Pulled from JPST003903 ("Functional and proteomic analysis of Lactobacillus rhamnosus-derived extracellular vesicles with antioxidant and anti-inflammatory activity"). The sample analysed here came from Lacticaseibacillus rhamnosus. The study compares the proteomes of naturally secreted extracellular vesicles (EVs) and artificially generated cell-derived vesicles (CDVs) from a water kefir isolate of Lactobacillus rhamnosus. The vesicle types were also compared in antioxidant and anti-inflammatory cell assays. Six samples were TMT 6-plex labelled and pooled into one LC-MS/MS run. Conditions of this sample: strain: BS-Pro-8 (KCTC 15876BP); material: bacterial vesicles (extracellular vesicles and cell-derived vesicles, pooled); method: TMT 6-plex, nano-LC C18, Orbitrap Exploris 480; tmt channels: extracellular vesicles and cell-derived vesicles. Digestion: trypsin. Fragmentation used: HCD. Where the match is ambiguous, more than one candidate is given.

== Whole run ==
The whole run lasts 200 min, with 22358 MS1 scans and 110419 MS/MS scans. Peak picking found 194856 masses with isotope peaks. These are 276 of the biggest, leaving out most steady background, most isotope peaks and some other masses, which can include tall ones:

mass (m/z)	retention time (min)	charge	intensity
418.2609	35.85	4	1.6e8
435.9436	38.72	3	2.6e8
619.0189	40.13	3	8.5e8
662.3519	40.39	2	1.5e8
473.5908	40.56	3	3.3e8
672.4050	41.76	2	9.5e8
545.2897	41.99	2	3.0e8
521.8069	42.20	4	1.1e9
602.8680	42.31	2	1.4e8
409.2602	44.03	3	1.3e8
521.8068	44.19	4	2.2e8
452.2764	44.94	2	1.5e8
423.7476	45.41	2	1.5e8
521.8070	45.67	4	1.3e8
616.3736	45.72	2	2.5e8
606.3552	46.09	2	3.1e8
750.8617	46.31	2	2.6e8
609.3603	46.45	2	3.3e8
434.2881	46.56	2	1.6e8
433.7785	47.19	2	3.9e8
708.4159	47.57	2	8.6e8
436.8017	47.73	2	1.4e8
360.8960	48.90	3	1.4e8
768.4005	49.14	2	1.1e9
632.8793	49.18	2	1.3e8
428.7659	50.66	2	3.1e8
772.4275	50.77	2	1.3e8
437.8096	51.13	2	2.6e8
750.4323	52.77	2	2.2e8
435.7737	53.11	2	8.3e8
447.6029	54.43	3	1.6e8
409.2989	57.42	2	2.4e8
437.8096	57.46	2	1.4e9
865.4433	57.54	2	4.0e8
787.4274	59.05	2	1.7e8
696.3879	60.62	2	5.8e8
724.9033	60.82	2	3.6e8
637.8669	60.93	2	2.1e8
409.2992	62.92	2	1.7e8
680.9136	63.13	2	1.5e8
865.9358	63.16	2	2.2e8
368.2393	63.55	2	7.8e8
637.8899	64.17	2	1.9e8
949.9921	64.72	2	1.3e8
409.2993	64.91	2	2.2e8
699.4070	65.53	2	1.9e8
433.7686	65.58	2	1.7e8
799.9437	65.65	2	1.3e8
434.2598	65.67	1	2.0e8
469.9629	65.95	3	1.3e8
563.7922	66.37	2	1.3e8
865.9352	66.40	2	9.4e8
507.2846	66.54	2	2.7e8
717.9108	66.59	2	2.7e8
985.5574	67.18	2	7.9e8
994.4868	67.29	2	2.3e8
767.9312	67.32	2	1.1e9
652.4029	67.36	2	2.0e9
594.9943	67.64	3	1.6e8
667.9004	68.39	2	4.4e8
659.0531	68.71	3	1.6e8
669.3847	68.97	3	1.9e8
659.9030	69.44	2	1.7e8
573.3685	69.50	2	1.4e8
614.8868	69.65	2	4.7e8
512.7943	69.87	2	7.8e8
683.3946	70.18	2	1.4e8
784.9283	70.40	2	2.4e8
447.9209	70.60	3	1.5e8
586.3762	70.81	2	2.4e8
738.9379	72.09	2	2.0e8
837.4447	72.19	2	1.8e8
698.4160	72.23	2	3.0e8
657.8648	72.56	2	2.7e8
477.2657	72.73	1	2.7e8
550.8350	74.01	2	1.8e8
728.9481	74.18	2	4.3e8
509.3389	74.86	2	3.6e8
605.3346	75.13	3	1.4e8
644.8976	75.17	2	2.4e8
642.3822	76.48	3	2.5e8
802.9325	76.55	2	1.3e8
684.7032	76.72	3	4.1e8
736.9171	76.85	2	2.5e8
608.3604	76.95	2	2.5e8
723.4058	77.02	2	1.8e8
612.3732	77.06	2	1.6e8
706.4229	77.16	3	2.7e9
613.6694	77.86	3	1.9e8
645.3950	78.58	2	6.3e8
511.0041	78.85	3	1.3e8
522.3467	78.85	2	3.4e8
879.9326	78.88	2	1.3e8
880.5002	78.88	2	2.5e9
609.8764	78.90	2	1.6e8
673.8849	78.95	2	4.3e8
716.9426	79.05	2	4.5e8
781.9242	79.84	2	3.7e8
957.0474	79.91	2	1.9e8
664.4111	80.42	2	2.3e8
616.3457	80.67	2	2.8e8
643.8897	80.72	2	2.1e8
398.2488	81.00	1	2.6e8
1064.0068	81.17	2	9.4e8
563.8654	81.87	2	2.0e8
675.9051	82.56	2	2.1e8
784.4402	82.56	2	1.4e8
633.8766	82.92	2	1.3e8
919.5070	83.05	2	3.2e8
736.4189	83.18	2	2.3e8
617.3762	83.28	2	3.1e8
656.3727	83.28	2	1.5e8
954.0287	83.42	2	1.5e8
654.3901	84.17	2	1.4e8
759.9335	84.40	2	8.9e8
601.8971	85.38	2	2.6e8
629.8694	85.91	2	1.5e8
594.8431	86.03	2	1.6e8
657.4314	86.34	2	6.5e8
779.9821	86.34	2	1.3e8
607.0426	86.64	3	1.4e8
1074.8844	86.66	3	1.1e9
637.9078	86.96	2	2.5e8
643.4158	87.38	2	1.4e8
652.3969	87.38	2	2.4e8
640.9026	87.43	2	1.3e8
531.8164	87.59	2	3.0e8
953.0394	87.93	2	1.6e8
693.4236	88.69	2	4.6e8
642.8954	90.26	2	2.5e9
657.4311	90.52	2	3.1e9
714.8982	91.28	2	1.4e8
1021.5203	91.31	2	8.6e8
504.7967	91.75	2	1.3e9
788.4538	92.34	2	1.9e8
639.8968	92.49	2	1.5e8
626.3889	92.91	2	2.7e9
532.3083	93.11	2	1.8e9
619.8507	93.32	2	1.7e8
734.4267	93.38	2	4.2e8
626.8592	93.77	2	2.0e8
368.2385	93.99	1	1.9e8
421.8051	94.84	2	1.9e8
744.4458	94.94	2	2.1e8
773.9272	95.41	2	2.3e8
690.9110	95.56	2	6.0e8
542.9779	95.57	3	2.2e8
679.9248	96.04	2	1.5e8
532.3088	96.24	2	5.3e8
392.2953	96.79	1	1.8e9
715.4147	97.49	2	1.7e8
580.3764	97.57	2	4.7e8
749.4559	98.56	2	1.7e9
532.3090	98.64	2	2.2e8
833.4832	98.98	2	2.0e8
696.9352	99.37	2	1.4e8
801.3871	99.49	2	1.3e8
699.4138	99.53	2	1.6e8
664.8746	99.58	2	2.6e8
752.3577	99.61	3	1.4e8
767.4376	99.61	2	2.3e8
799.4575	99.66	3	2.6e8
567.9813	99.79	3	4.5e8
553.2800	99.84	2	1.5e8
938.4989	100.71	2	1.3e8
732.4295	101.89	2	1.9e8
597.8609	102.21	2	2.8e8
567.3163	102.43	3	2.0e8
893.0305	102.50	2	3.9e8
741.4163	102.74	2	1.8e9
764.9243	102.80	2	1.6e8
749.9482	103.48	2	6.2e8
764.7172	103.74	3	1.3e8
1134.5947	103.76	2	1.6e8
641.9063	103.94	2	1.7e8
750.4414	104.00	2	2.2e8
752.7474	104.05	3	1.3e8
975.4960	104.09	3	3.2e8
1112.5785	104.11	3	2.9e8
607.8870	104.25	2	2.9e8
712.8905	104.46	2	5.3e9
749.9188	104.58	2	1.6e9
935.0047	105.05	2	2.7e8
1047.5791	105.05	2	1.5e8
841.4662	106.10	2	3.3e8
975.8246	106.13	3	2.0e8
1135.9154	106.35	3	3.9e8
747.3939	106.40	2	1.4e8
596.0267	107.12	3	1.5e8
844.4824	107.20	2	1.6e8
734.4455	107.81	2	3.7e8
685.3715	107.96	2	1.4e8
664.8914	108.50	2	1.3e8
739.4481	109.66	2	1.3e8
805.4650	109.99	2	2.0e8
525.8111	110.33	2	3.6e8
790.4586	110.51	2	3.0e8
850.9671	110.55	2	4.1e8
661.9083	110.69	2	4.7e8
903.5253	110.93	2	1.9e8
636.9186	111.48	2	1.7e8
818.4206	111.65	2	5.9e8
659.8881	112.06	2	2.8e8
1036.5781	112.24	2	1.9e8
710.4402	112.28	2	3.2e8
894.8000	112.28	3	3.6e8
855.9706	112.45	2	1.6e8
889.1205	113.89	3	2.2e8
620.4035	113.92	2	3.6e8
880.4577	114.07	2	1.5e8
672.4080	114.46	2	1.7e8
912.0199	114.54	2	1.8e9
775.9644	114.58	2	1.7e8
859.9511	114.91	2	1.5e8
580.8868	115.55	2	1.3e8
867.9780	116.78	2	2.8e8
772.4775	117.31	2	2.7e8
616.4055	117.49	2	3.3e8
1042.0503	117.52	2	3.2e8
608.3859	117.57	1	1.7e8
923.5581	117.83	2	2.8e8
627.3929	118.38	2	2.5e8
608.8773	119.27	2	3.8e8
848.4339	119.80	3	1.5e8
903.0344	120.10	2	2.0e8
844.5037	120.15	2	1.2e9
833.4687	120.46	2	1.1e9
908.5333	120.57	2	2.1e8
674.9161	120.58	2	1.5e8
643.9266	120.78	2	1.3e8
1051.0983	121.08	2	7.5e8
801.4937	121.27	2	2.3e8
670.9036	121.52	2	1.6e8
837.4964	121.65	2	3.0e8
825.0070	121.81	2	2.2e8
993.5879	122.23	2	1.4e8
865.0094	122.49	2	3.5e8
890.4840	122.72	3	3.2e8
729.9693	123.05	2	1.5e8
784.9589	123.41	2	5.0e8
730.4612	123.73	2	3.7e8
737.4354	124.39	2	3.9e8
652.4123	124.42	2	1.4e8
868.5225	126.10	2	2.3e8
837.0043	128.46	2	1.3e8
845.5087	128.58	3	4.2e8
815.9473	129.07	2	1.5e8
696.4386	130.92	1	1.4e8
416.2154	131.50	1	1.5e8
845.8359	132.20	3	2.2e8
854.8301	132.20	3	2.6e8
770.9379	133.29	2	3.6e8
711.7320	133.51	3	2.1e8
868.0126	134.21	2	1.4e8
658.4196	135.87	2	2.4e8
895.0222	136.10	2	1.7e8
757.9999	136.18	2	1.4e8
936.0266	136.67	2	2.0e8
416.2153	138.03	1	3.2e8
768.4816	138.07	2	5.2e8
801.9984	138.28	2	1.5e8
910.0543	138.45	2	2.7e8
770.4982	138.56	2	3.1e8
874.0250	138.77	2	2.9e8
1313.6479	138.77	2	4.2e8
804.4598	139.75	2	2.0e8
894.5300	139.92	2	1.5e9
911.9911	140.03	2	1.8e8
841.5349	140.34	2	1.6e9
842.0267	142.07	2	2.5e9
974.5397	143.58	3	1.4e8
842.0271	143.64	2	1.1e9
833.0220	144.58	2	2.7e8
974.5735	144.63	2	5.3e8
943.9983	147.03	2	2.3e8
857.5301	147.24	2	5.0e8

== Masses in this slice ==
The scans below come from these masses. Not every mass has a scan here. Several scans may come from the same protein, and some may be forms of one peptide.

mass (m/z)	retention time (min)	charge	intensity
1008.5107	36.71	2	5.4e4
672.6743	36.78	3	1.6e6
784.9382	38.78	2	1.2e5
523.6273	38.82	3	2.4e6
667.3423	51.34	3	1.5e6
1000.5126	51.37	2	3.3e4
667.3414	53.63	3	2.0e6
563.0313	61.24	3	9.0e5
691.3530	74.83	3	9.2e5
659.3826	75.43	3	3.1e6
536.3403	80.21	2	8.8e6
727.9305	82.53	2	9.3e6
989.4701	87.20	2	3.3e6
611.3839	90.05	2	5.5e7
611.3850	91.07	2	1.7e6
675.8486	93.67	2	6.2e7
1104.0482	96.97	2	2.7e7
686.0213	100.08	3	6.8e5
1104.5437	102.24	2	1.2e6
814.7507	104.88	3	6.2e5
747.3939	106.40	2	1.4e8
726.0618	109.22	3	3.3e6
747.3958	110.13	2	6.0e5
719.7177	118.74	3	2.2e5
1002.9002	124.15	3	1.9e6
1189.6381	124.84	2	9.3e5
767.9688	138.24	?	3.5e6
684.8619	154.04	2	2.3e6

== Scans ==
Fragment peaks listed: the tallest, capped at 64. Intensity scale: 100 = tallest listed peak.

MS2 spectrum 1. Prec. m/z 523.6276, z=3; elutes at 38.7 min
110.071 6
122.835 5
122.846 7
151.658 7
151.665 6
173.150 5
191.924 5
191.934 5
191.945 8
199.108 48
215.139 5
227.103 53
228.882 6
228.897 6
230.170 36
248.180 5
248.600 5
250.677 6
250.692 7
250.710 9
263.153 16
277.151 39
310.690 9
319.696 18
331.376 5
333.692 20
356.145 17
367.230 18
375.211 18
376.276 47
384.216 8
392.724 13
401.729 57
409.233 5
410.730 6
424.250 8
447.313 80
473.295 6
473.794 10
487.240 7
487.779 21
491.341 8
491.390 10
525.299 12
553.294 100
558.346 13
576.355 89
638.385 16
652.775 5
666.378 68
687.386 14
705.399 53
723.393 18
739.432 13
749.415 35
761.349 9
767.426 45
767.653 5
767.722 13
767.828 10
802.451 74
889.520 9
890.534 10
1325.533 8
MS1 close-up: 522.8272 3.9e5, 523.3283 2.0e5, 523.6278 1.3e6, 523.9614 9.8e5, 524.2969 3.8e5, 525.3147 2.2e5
Leading candidate: (tmt)-HGELTPEEAK(tmt) (almost certain, 99%)
Fragment matches: immonium H 110.071; int(TP) 199.108; int(LT) 215.139; int(PE) 227.103; intact tag 230.170; b3++ 277.151; b4++ 333.692; int(PEE) 356.145; b1 367.230; b5-H2O++ 375.211; y1 376.276; b5++ 384.216; y5-H2O++ 392.724; y5++ 401.729; b2 424.250; y2 447.313; a3 525.299; b3 553.294; y3-H2O 558.346; y3 576.355; a4 638.385; b4 666.378; y4-H2O 687.386; y4 705.399; a5 739.432; b5-H2O 749.415; b5 767.426; y5 802.451

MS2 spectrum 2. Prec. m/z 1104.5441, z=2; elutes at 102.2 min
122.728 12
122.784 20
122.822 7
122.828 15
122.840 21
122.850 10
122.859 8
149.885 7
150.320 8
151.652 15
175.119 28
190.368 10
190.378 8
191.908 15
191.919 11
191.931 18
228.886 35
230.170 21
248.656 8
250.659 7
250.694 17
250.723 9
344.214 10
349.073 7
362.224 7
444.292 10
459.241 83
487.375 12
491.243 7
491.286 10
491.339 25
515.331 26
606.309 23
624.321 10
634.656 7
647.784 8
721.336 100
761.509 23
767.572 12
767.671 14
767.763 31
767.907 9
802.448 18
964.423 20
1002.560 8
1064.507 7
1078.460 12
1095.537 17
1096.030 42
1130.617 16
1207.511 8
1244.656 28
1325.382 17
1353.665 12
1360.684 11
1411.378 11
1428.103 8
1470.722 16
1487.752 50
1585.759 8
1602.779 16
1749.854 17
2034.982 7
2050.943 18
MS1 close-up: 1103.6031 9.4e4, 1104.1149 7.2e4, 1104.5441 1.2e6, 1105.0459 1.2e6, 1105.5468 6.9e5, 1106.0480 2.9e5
Leading candidate: (tmt)-NDFN(deam)QDNQSLSAEAGVLR (almost certain, 99%)
Fragment matches: y1 175.119; intact tag 230.170; b1 344.214; y4 444.292; b2 459.241; y5 515.331; b3 606.309; b4 721.336; y8 802.448; b6 964.423; y10 1002.560; b7 1078.460; precursor-H2O++ 1095.537; precursor-NH3++ 1096.030; y11 1130.617; y12 1244.656; y14-NH3 1470.722; y14 1487.752; y15-NH3 1585.759; y15 1602.779; y16 1749.854

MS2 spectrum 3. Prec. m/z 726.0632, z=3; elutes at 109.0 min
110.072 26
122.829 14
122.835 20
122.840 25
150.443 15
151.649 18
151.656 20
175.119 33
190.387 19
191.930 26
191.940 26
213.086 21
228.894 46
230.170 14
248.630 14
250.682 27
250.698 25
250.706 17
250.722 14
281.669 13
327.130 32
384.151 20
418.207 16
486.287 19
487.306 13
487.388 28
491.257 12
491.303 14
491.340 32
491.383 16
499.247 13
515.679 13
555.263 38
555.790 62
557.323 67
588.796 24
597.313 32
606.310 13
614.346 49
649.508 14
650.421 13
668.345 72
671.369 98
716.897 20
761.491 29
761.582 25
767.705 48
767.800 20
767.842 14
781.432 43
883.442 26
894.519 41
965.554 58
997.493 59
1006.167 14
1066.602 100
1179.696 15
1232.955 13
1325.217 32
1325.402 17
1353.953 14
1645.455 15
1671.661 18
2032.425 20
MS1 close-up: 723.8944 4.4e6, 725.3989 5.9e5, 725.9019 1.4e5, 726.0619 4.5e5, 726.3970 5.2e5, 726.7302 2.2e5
Leading candidate: (tmt)-ANAAGGPDNITALIIHQDR (almost certain, 99%)
Fragment matches: immonium H 110.072; y1 175.119; int(PD) 213.086; intact tag 230.170; int(PDN) 327.130; int(GPDN) 384.151; y3 418.207; b3 486.287; y4 555.263; b4 557.323; b5-NH3 597.313; b5 614.346; y5 668.345; b6 671.369; y6 781.432; b8 883.442; y7 894.519; y8 965.554; b9 997.493; y9 1066.602; y10 1179.696

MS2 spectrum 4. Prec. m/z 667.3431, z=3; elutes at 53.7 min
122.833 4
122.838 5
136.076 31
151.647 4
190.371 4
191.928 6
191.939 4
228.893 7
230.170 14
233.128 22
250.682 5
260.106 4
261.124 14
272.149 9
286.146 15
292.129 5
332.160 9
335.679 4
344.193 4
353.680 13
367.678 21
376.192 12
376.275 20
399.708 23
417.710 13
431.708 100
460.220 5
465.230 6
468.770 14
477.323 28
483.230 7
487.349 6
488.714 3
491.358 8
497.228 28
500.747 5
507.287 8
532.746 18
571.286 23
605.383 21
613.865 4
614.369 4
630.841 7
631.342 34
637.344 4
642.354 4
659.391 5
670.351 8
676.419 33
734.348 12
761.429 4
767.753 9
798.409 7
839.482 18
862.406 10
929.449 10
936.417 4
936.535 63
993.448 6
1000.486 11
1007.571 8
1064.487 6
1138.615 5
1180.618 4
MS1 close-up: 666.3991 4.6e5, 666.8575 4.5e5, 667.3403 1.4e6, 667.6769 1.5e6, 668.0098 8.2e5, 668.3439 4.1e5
Leading candidate: (tmt)-GM(ox)HYQMAPYAQTK(tmt) (almost certain, 99%)
Fragment matches: immonium Y 136.076; intact tag 230.170; int(PY-CO) 233.128; int(QM) 260.106; int(PY) 261.124; b3++ 286.146; int(YQ) 292.129; int(APY) 332.160; b4++ 367.678; y1 376.275; b5++ 431.708; int(PYAQ) 460.220; y6++ 468.770; y2 477.323; b6-NH3++ 488.714; b6++ 497.228; b3-CH4SO 507.287; b7++ 532.746; b3 571.286; y3 605.383; y4-NH3 659.391; b4-CH4SO 670.351; y4 676.419; b4 734.348; b5-CH4SO 798.409; y5 839.482; b5 862.406; b6-CH4SO 929.449; y6 936.535; b6 993.448; b7-CH4SO 1000.486; y7 1007.571; b7 1064.487; y8 1138.615

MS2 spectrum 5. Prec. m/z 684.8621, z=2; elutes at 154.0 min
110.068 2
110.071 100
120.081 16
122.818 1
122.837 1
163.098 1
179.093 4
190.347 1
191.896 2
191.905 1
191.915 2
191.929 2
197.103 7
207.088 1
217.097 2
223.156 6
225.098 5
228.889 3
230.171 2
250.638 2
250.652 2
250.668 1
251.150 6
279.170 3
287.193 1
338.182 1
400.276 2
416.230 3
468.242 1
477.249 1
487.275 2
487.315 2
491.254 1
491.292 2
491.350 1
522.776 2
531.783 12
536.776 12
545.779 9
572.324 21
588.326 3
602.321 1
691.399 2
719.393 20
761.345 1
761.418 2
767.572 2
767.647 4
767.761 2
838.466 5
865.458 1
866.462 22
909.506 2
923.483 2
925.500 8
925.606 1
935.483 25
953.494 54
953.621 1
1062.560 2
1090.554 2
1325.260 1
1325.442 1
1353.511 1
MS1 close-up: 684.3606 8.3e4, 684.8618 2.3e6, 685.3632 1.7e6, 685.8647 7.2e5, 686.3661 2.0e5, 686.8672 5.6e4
Leading candidate: (tmt)-GIGDFFSHIF (almost certain, 99%)
Fragment matches: immonium H 110.071; immonium F 120.081; int(SH-CO) 197.103; int(SH-H2O) 207.088; int(HI-CO) 223.156; int(SH) 225.098; intact tag 230.171; int(HI) 251.150; y2 279.170; b1 287.193; int(SHI) 338.182; b2 400.276; y3 416.230; b8-H2O++ 536.776; b8++ 545.779; b4 572.324; b9++ 602.321; a5 691.399; b5 719.393; a6 838.466; b6 866.462; a7 925.500; b7-H2O 935.483; b7 953.494; a8 1062.560; b8 1090.554

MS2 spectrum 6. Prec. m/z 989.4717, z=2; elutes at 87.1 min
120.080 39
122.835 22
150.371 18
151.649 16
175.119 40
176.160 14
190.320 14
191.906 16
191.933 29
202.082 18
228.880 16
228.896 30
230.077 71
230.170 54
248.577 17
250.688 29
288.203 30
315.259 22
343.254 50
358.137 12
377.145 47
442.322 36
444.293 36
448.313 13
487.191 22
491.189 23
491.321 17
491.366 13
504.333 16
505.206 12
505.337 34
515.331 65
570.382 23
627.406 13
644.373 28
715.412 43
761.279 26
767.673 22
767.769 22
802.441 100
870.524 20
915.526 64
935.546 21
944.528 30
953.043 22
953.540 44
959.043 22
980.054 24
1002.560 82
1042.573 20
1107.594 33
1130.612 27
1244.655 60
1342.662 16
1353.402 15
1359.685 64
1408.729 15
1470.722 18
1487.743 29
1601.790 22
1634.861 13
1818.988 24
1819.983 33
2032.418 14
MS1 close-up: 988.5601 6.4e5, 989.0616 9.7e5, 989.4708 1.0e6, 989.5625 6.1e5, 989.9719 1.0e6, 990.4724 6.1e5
Relative to scan 2, this peptide measures about 230.14 Da lighter. Recurring here: that scan's y1, y4, y5, y8, y10, y11, y12 and y14. Shifted by that mass: that scan's b4 to 491.189.
Leading candidate: NDFNQDNQSLSAEAGVLR (almost certain, 99%)
Fragment matches: immonium F 120.080; y1 175.119; a2 202.082; b2 230.077; y2 288.203; int(NQD) 358.137; b3 377.145; y4 444.293; b4 491.189; int(DFNQ) 505.206; y5 515.331; y6 644.373; y7 715.412; y8 802.441; y9 915.526; y10 1002.560; y11 1130.612; y12 1244.655; y13-NH3 1342.662; y13 1359.685; y14-NH3 1470.722; y14 1487.743; y15 1601.790

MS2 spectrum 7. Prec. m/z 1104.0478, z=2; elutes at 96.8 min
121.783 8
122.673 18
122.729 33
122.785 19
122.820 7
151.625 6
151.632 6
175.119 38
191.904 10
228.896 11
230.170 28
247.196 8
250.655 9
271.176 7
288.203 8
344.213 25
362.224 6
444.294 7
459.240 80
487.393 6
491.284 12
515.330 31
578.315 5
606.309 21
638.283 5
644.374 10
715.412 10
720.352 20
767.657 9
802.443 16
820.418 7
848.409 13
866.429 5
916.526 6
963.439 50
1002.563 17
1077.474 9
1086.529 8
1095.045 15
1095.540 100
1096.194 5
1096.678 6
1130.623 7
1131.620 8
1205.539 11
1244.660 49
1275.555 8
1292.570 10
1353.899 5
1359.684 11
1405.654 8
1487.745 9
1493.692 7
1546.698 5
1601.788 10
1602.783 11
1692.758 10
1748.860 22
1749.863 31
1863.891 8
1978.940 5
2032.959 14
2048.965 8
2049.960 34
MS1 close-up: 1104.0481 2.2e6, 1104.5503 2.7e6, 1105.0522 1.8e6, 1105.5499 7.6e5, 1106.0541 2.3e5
Compared with scan 6, the neutral mass is about 229.15 Da heavier. Shared peaks include scan 6's y7, y8, y10, y11, y12, y13, y14 and y15. Moved by the same mass: that scan's b2 to 459.240, b3 to 606.309, b4 to 720.352.
Leading candidate: (tmt)-NDFNQDNQSLSAEAGVLR (almost certain, 99%)
Fragment matches: y1 175.119; intact tag 230.170; y2-NH3 271.176; y2 288.203; b1 344.213; y4 444.294; b2 459.240; y5 515.330; a3 578.315; b3 606.309; y6 644.374; y7 715.412; b4 720.352; y8 802.443; a5 820.418; b5 848.409; b6 963.439; y10 1002.563; b7 1077.474; precursor-H2O++ 1095.045; precursor-NH3++ 1095.540; y11 1130.623; y11 isotope 1131.620; b8 1205.539; y12 1244.660; b9-NH3 1275.555; b9 1292.570; y13 1359.684; b10 1405.654; y14 1487.745; b12-NH3 1546.698; y15 1601.788; y15 isotope 1602.783; b13 1692.758; y16 1748.860; y16 isotope 1749.863; y17 1863.891

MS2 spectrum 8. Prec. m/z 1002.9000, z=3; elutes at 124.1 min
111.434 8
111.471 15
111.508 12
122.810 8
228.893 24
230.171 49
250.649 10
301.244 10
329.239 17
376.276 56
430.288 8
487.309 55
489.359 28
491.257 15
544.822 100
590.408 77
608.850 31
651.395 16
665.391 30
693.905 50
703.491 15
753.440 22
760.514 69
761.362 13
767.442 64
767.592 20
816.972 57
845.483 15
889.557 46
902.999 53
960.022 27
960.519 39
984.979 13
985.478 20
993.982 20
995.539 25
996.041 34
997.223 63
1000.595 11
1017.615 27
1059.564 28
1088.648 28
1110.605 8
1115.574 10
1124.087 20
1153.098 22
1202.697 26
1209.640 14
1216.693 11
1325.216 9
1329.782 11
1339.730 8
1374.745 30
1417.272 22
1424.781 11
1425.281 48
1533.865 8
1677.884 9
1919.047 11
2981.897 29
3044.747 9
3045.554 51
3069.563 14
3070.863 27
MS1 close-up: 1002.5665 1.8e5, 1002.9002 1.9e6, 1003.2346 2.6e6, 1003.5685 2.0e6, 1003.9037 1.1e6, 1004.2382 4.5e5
Leading candidate: (tmt)-VTAK(tmt)DDQLGFVGDNAQEGITLK(tmt) (almost certain, 99%)
Fragment matches: intact tag 230.171; a1 301.244; b1 329.239; y1 376.276; b2 430.288; b5++ 487.309; y2 489.359; b6++ 544.822; y3 590.408; b7++ 608.850; b8++ 665.391; b9++ 693.905; y4 703.491; y5 760.514; b10++ 767.442; b11++ 816.972; b12++ 845.483; y6 889.557; b13++ 902.999; b14++ 960.022; b14++ isotope 960.519; b15++ 995.539; b15++ isotope 996.041; precursor-NH3+++ 997.223; y7-NH3 1000.595; y7 1017.615; b16++ 1059.564; b6 1088.648; b17-NH3++ 1115.574; b17++ 1124.087; y9 1202.697; b7 1216.693; b8 1329.782; y21++ 1339.730; y11 1374.745; b10 1533.865; y14 1677.884; b14 1919.047

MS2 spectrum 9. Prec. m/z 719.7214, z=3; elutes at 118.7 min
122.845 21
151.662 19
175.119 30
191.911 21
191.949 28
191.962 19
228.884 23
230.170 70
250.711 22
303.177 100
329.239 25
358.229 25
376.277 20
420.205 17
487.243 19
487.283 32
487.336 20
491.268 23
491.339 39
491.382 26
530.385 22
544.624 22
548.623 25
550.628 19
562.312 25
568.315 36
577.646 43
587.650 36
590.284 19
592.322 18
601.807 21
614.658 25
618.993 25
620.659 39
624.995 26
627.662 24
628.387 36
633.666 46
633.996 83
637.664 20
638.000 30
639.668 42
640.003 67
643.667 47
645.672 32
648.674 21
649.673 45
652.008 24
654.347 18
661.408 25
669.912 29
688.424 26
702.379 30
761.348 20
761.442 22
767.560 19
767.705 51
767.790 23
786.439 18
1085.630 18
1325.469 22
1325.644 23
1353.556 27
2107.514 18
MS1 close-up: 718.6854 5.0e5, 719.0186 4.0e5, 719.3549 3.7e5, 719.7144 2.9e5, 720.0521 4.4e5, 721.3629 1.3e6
Leading candidate: no confident match

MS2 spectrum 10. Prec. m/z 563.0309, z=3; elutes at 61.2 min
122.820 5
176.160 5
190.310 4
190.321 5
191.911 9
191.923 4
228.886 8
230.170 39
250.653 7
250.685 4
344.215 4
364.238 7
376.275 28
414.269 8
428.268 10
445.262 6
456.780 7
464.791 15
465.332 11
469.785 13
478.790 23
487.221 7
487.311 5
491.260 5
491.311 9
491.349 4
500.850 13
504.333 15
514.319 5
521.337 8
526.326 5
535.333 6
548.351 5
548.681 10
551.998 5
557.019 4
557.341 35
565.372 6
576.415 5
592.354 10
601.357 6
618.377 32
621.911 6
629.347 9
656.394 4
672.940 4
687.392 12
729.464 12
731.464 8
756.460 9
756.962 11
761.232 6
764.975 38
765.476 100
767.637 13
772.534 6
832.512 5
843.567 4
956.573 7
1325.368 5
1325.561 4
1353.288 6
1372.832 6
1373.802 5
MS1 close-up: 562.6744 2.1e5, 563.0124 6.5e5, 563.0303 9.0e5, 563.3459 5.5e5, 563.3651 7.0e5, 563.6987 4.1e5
Leading candidate: (tmt)-NTIEAPVK(tmt)K(tmt) (highly likely, 90%)
Fragment matches: intact tag 230.170; b1 344.215; y1 376.275; b2 445.262; y4++ 465.332; y5++ 500.850; precursor-H2O+++ 557.019; y6++ 565.372; y7++ 621.911; b4 687.392
Probable co-eluting peptide: (tmt)-RVIEQTINQK(tmt) [z=3] - y2 504.333; y3 618.377; y4 731.464; y5 832.512; b6 956.573

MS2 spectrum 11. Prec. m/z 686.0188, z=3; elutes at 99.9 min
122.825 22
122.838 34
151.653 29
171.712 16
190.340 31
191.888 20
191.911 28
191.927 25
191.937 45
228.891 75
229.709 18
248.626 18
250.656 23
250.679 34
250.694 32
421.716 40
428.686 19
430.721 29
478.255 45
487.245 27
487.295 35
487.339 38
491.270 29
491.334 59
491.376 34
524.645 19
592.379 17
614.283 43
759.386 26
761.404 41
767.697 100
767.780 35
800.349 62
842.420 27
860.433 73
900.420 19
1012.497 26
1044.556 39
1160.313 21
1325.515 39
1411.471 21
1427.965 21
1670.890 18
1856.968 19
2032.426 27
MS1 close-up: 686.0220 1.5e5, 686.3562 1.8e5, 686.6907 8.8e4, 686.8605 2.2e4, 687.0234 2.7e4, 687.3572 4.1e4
Leading candidate: (tmt)-NQSEATLALVADGMGGHR (highly likely, 90%)
Fragment matches: y6 614.283; b5 759.386; y8 800.349; b6-H2O 842.420; b6 860.433; y10 1012.497; b8 1044.556

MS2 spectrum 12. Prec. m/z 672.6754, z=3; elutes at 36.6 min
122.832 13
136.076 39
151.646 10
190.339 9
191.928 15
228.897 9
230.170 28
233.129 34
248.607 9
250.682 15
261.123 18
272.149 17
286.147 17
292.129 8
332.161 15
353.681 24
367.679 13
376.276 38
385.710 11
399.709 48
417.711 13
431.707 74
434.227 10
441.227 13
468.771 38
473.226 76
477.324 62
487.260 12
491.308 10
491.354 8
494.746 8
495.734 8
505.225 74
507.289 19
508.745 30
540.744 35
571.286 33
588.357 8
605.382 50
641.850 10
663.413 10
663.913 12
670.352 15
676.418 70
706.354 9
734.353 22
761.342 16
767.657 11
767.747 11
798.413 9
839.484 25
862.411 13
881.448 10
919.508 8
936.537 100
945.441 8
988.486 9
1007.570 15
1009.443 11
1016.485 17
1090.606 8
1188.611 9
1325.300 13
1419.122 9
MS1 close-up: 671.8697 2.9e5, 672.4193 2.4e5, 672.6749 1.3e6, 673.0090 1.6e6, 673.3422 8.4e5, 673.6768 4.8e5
Compared with scan 4, the neutral mass is about 16.00 Da heavier. Recurring here: that scan's y1, y2, y3, y4, y5, y6, y6++ and y7. Moved by the same mass, divided by the ion's charge: that scan's b6 to 1009.443, b6++ to 505.225, b7++ to 540.744.
Leading candidate: (tmt)-GM(ox)HYQM(ox)APYAQTK(tmt) (almost certain, 99%)
Fragment matches: immonium Y 136.076; intact tag 230.170; int(PY-CO) 233.129; int(PY) 261.123; b3++ 286.147; int(YQ) 292.129; int(APY) 332.161; b4++ 367.679; y1 376.276; b5++ 431.707; b2 434.227; y6++ 468.771; y2 477.324; b6++ 505.225; b3-CH4SO 507.289; b7++ 540.744; b3 571.286; y3-NH3 588.357; y3 605.382; b4-CH4SO 670.352; y4 676.418; a4 706.354; b4 734.353; b11-H2O++ 761.342; b5-CH4SO 798.413; y5 839.484; b5 862.411; y6-NH3 919.508; y6 936.537; b6-CH4SO 945.441; y7 1007.570; b6 1009.443; b7-CH4SO 1016.485; y8-CH4SO 1090.606

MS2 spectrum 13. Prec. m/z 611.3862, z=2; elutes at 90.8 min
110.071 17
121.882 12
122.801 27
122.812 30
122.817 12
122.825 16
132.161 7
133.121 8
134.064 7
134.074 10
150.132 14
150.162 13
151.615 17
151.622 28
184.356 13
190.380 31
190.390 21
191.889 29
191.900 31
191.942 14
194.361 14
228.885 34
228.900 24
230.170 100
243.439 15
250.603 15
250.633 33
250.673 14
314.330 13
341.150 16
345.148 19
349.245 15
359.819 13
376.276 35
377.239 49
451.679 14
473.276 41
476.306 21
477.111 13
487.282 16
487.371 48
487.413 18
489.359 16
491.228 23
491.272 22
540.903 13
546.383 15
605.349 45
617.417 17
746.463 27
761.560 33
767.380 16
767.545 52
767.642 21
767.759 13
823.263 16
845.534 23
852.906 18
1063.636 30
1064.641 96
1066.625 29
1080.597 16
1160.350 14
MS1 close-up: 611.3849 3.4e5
Leading candidate: (tmt)-FVEAGIK(tmt) (almost certain, 99%)
Fragment matches: intact tag 230.170; a1 349.245; y1 376.276; b1 377.239; b2 476.306; y2 489.359; y3 546.383; b3 605.349; y4 617.417; y5 746.463; y6 845.534

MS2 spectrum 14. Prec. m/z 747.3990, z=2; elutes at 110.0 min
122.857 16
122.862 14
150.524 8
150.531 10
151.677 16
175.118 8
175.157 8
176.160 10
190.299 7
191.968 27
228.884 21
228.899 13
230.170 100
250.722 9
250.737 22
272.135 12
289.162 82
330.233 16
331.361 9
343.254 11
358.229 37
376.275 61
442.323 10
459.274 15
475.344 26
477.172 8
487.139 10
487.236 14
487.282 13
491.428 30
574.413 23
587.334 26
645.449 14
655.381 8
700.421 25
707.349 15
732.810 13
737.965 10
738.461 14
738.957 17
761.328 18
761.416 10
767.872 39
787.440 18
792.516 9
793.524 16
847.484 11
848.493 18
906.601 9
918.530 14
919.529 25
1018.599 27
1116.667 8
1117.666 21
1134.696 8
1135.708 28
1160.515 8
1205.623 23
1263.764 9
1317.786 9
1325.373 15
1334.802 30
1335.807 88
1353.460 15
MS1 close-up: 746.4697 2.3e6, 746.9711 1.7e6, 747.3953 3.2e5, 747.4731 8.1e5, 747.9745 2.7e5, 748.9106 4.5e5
Leading candidate: (tmt)-LVETDVFGDNR (highly likely, 90%)
Fragment matches: y1 175.118; intact tag 230.170; y2-NH3 272.135; y2 289.162; b1 343.254; b2 442.323; y6 707.349; b5 787.440; b9 1205.623

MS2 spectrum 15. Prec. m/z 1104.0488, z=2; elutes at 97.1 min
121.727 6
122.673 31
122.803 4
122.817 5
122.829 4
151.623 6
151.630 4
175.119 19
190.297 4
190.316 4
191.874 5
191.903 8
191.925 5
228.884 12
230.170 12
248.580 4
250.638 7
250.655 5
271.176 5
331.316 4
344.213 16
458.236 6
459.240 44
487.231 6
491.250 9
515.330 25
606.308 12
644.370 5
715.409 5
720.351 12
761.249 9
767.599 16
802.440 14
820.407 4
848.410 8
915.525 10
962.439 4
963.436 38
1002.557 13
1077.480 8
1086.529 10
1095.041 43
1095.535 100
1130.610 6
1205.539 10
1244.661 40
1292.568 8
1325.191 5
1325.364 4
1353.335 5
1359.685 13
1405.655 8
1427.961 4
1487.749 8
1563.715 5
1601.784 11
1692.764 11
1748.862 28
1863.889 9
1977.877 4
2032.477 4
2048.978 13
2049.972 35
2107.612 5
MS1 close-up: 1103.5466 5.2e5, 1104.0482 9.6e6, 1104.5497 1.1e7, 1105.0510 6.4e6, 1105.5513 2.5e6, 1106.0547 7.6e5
The same precursor as scan 7 and at about the same time. Recurring here: that scan's y10, y11, y12, y13, y14, y15, y16 and y17.
Leading candidate: (tmt)-NDFNQDNQSLSAEAGVLR (almost certain, 99%)
Fragment matches: y1 175.119; intact tag 230.170; y2-NH3 271.176; b1 344.213; b2 459.240; y5 515.330; b3 606.308; y6 644.370; y7 715.409; b4 720.351; y8 802.440; b5 848.410; y9 915.525; b6 963.436; y10 1002.557; b7 1077.480; precursor-H2O++ 1095.041; precursor-NH3++ 1095.535; y11 1130.610; b8 1205.539; y12 1244.661; b9 1292.568; y13 1359.685; b10 1405.655; y14 1487.749; b12 1563.715; y15 1601.784; b13 1692.764; y16 1748.862; y17 1863.889

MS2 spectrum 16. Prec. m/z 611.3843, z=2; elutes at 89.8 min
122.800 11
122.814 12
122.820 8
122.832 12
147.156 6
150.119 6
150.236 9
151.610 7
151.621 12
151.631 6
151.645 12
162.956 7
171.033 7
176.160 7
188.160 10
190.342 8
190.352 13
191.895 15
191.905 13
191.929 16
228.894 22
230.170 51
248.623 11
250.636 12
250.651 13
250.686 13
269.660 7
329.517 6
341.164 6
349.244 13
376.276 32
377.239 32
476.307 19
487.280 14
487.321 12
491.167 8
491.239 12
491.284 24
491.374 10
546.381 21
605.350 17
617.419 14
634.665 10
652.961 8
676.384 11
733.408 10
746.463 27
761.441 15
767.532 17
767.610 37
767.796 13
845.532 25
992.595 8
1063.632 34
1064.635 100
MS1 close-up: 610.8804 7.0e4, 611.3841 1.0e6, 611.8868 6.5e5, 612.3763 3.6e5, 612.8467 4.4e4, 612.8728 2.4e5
The same precursor as scan 13. Shared peaks include scan 13's b1, b2, b3, y1, y3, y4, y5 and y6.
Leading candidate: (tmt)-FVEAGIK(tmt) (almost certain, 99%)
Fragment matches: intact tag 230.170; a1 349.244; y1 376.276; b1 377.239; b2 476.307; y3 546.381; b3 605.350; y4 617.419; b4 676.384; b5 733.408; y5 746.463; y6 845.532

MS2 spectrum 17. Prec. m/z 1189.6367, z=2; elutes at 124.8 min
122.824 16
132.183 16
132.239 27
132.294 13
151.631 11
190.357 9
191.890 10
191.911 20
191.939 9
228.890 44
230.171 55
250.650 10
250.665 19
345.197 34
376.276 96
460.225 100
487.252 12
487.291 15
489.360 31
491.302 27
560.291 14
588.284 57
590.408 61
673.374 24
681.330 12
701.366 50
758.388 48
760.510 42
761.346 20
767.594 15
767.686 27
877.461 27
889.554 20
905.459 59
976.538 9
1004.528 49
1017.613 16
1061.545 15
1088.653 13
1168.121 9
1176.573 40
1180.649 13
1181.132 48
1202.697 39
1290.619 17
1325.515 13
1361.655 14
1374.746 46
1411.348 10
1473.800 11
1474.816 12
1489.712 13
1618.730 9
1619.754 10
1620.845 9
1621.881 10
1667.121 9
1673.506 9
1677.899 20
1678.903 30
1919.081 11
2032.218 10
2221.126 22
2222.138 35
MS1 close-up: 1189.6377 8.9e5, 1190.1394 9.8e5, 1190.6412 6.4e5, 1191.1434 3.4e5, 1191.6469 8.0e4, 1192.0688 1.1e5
Compared with scan 8, this peptide measures about 628.42 Da lighter. Recurring here: scan 8's y2, y3, y5, y6, y7, y9, y11 and y14. Moved by the same mass: scan 8's b6 to 460.225 (b2 here), b7 to 588.284 (b3 here), b8 to 701.366 (b4 here), b10 to 905.459 (b6 here), b14 to 1290.619 (b10 here).
Leading candidate: (tmt)-DDQLGFVGDNAQEGITLK(tmt) (almost certain, 99%)
Fragment matches: intact tag 230.171; b1 345.197; y1 376.276; b2 460.225; y2 489.360; a3 560.291; b3 588.284; y3 590.408; a4 673.374; b4 701.366; b5 758.388; y5 760.510; a6 877.461; y6 889.554; b6 905.459; b7 1004.528; y7 1017.613; b8 1061.545; y8 1088.653; b9 1176.573; precursor-NH3++ 1181.132; y9 1202.697; b10 1290.619; b11 1361.655; y11 1374.746; y12 1473.800; y12 isotope 1474.816; b12 1489.712; y14 1677.899; y14 isotope 1678.903

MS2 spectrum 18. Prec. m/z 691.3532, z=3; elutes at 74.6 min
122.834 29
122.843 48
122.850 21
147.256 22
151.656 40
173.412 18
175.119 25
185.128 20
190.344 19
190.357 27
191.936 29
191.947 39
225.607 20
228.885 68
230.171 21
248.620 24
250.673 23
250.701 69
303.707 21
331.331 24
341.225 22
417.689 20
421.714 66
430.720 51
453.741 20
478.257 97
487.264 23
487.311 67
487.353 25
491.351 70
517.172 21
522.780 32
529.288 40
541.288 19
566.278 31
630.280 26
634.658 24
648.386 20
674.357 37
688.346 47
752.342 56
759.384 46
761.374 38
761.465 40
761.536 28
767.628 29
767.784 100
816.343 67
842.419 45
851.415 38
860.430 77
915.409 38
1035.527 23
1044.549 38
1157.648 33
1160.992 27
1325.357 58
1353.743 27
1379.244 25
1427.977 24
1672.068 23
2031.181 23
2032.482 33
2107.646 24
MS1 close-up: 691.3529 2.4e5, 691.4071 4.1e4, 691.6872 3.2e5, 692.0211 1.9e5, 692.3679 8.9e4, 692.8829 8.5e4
Against scan 11, the neutral mass is about 16.00 Da heavier. Recurring here: scan 11's b5, b6 and b8. Moved by the same mass: that scan's y6 to 630.280, y8 to 816.343.
Leading candidate: (tmt)-NQSEATLALVADGM(ox)GGHR (highly likely, 90%)
Fragment matches: y1 175.119; intact tag 230.171; b3-H2O 541.288; y6-CH4SO 566.278; y6 630.280; b4 688.346; y8-CH4SO 752.342; b5 759.384; y8 816.343; b6-H2O 842.419; y9-CH4SO 851.415; b6 860.430; y9 915.409; y11-CH4SO 1035.527; b8 1044.549; b9 1157.648

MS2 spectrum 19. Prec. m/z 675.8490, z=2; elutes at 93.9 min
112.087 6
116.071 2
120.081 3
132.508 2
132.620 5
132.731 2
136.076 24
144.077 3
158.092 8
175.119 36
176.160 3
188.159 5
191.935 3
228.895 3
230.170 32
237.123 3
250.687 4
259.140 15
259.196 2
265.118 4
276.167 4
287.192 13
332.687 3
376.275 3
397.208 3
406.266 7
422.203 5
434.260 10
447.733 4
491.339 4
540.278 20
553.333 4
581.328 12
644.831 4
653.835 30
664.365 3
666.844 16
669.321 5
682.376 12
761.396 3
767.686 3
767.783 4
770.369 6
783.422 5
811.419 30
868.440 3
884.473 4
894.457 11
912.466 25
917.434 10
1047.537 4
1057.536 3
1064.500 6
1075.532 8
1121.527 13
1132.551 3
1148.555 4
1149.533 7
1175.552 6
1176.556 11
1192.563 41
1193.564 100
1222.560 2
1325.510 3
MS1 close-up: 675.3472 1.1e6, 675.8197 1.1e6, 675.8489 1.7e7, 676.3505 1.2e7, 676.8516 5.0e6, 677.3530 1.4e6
Leading candidate: (tmt)-GFFTETYTR (almost certain, 99%)
Fragment matches: immonium R-NH3 112.087; immonium F 120.081; immonium Y 136.076; y1-NH3 158.092; y1 175.119; intact tag 230.170; int(TY-CO) 237.123; y2-NH3 259.140; a1 259.196; int(TY) 265.118; y2 276.167; b1 287.192; a2 406.266; y3-NH3 422.203; b2 434.260; y4 540.278; a3 553.333; b3 581.328; b4-H2O 664.365; precursor-H2O++ 666.844; y5 669.321; b4 682.376; y6 770.369; a5 783.422; b5 811.419; a6 884.473; b6-H2O 894.457; b6 912.466; y7 917.434; a7 1047.537; y8 1064.500; b7 1075.532

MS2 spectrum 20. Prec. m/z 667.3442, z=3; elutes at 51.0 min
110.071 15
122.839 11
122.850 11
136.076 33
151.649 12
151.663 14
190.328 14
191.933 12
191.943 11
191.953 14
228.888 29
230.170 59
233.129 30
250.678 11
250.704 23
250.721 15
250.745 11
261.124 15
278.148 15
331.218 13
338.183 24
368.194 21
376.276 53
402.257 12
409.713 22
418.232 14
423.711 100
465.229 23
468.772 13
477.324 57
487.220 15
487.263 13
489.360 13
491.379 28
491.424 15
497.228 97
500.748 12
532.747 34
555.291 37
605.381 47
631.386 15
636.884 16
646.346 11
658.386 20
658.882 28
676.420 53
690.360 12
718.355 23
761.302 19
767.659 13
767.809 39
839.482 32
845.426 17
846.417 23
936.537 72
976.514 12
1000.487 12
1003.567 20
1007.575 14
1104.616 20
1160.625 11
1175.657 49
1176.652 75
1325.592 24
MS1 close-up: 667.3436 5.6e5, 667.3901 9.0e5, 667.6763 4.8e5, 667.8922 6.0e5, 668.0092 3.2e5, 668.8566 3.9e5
The same precursor as scan 4, but 3 min earlier. A modification may sit on another residue here, which would move the fragments between the two sites. The peaks in common include that scan's y1, y2, y3, y4, y5, y6, y6++ and y7.
Leading candidate: (tmt)-GMHYQM(ox)APYAQTK(tmt) (almost certain, 99%)
Fragment matches: immonium H 110.071; immonium Y 136.076; intact tag 230.170; int(PY-CO) 233.129; int(PY) 261.124; b3++ 278.148; y1 376.276; b2 418.232; b5++ 423.711; y6++ 468.772; y2 477.324; b6++ 497.228; b7++ 532.747; b3 555.291; y3 605.381; y4 676.420; a4 690.360; b4 718.355; y5 839.482; b5 846.417; y6 936.537; b7-CH4SO 1000.487; y7 1007.575

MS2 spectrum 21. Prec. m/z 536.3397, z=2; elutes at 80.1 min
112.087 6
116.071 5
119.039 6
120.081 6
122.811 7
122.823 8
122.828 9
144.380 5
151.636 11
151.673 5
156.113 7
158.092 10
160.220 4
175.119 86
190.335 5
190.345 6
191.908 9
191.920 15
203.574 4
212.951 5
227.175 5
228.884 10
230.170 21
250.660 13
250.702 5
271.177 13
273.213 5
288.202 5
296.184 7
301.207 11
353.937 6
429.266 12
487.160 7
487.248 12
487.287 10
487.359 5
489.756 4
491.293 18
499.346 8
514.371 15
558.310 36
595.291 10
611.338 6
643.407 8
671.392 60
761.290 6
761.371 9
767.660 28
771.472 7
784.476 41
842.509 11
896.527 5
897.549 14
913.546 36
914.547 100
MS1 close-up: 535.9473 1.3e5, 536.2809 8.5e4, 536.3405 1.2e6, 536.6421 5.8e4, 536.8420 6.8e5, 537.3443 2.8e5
Leading candidate: (tmt)-AQELILR (almost certain, 99%)
Fragment matches: immonium R-NH3 112.087; y1-NH3 158.092; y1 175.119; int(LI) 227.175; intact tag 230.170; y2-NH3 271.177; a1 273.213; y2 288.202; b1 301.207; b2 429.266; y4 514.371; b3 558.310; y5 643.407; b4 671.392; y6 771.472; b5 784.476

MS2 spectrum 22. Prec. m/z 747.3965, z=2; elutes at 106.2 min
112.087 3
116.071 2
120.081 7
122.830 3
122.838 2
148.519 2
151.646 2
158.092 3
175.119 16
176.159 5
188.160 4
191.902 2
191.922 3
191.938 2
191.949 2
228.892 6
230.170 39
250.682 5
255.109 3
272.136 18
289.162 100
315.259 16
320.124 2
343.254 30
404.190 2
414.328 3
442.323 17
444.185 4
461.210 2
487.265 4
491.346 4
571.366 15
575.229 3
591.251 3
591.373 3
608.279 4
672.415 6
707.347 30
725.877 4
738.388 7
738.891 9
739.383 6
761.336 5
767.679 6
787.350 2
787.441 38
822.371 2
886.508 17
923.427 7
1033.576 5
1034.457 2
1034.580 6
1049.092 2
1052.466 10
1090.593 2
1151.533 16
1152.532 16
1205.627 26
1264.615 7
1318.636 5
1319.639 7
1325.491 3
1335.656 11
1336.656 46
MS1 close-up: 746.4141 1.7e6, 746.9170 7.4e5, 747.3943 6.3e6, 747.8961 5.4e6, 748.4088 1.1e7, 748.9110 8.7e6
The same precursor as scan 14, but 4 min earlier. Recurring here: scan 14's b1, b2, b5, b9, y1, y2 and y6.
Leading candidate: (tmt)-LVETDVFGDNR (almost certain, 99%)
Fragment matches: immonium R-NH3 112.087; immonium F 120.081; y1-NH3 158.092; y1 175.119; intact tag 230.170; y2-NH3 272.136; y2 289.162; a1 315.259; int(FGD) 320.124; b1 343.254; y3 404.190; a2 414.328; b2 442.323; y4-NH3 444.185; y4 461.210; b3 571.366; y5-NH3 591.251; y5 608.279; b4 672.415; y6 707.347; precursor-H2O++ 738.388; precursor-H2O++ isotope 738.891; b5 787.441; y7 822.371; b6 886.508; y8 923.427; b7 1033.576; y9-H2O 1034.457; b7 isotope 1034.580; y9 1052.466; b8 1090.593; y10 1151.533; y10 isotope 1152.532; b9 1205.627

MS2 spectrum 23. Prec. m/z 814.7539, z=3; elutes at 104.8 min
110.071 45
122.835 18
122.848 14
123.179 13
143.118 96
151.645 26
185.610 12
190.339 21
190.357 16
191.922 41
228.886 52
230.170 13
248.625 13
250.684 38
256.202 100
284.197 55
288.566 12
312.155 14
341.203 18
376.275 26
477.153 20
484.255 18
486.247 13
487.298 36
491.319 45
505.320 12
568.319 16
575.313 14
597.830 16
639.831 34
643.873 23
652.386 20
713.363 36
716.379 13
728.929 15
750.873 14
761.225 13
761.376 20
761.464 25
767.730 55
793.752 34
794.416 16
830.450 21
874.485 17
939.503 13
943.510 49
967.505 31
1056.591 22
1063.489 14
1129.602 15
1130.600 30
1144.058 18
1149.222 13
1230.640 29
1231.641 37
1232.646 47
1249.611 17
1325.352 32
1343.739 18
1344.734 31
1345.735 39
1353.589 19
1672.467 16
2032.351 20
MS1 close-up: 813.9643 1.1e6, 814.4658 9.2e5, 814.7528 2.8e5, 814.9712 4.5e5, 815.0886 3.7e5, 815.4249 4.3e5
Leading candidate: (tmt)-GGDVASEM(ox)AVSHLGYAFEK(tmt) (highly likely, 90%)
Fragment matches: immonium H 110.071; intact tag 230.170; y1 376.275; y2 505.320; y3 652.386; b6 716.379; y6 943.510; y7 1056.591; b9 1063.489; b11 1249.611

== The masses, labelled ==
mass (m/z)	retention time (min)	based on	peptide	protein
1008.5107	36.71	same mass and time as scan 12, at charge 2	(tmt)-GM(ox)HYQM(ox)APYAQTK(tmt)	rfbC
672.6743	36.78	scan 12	(tmt)-GM(ox)HYQM(ox)APYAQTK(tmt)	rfbC
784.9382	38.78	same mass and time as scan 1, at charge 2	(tmt)-HGELTPEEAK(tmt)	protein-serine/threonine phosphatase (A0AAX0K2K5)
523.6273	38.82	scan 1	(tmt)-HGELTPEEAK(tmt)	protein-serine/threonine phosphatase (A0AAX0K2K5)
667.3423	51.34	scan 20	(tmt)-GMHYQM(ox)APYAQTK(tmt)	rfbC
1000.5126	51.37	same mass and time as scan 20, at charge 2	(tmt)-GMHYQM(ox)APYAQTK(tmt)	rfbC
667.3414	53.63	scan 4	(tmt)-GM(ox)HYQMAPYAQTK(tmt)	rfbC
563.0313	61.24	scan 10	(tmt)-NTIEAPVK(tmt)K(tmt)	serine-type D-Ala-D-Ala carboxypeptidase (A0A508Z3B1)
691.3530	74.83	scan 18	(tmt)-NQSEATLALVADGM(ox)GGHR	protein-serine/threonine phosphatase (A0AAX0K2K5)
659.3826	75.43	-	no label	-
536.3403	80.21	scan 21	(tmt)-AQELILR	protein-serine/threonine phosphatase (A0AAX0K2K5)
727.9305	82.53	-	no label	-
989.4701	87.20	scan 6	NDFNQDNQSLSAEAGVLR	rfbC
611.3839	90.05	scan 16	(tmt)-FVEAGIK(tmt)	rfbC
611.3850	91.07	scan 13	(tmt)-FVEAGIK(tmt)	rfbC
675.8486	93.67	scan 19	(tmt)-GFFTETYTR	rfbC
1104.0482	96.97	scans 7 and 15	(tmt)-NDFNQDNQSLSAEAGVLR	rfbC
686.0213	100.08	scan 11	(tmt)-NQSEATLALVADGMGGHR	protein-serine/threonine phosphatase (A0AAX0K2K5)
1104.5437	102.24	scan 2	(tmt)-NDFN(deam)QDNQSLSAEAGVLR	rfbC
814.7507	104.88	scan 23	(tmt)-GGDVASEM(ox)AVSHLGYAFEK(tmt)	protein-serine/threonine phosphatase (A0AAX0K2K5)
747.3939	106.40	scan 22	(tmt)-LVETDVFGDNR	rfbC
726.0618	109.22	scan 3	(tmt)-ANAAGGPDNITALIIHQDR	protein-serine/threonine phosphatase (A0AAX0K2K5)
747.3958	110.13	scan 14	(tmt)-LVETDVFGDNR	rfbC
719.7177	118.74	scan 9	no label	-
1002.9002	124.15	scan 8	(tmt)-VTAK(tmt)DDQLGFVGDNAQEGITLK(tmt)	serine-type D-Ala-D-Ala carboxypeptidase (A0A508Z3B1)
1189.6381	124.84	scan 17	(tmt)-DDQLGFVGDNAQEGITLK(tmt)	serine-type D-Ala-D-Ala carboxypeptidase (A0A508Z3B1)
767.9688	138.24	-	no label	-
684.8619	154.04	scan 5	(tmt)-GIGDFFSHIF	serine-type D-Ala-D-Ala carboxypeptidase (A0A508Z3B1)

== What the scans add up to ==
- Scans 1, 3, 11, 18, 21 and 23: 5 peptides of protein-serine/threonine phosphatase (BWR10_07875, A0AAX0K2K5). These scans cover residues 25-61, 146-155 and 218-243 of its 247 residues.
- Scans 2, 4, 6, 7, 12, 13, 14, 15, 16, 19, 20 and 22: 5 peptides of dTDP-4-dehydrorhamnose 3,5-epimerase (rfbC, A0A5P5ZFW8). These scans cover residues 15-34 and 37-74 of its 190 residues.
- Scans 5, 8, 10 and 17: 4 peptides of serine-type D-Ala-D-Ala carboxypeptidase (E6L36_13675, A0A508Z3B1). These scans cover residues 372-380, 389-410 and 427-436 of its 436 residues.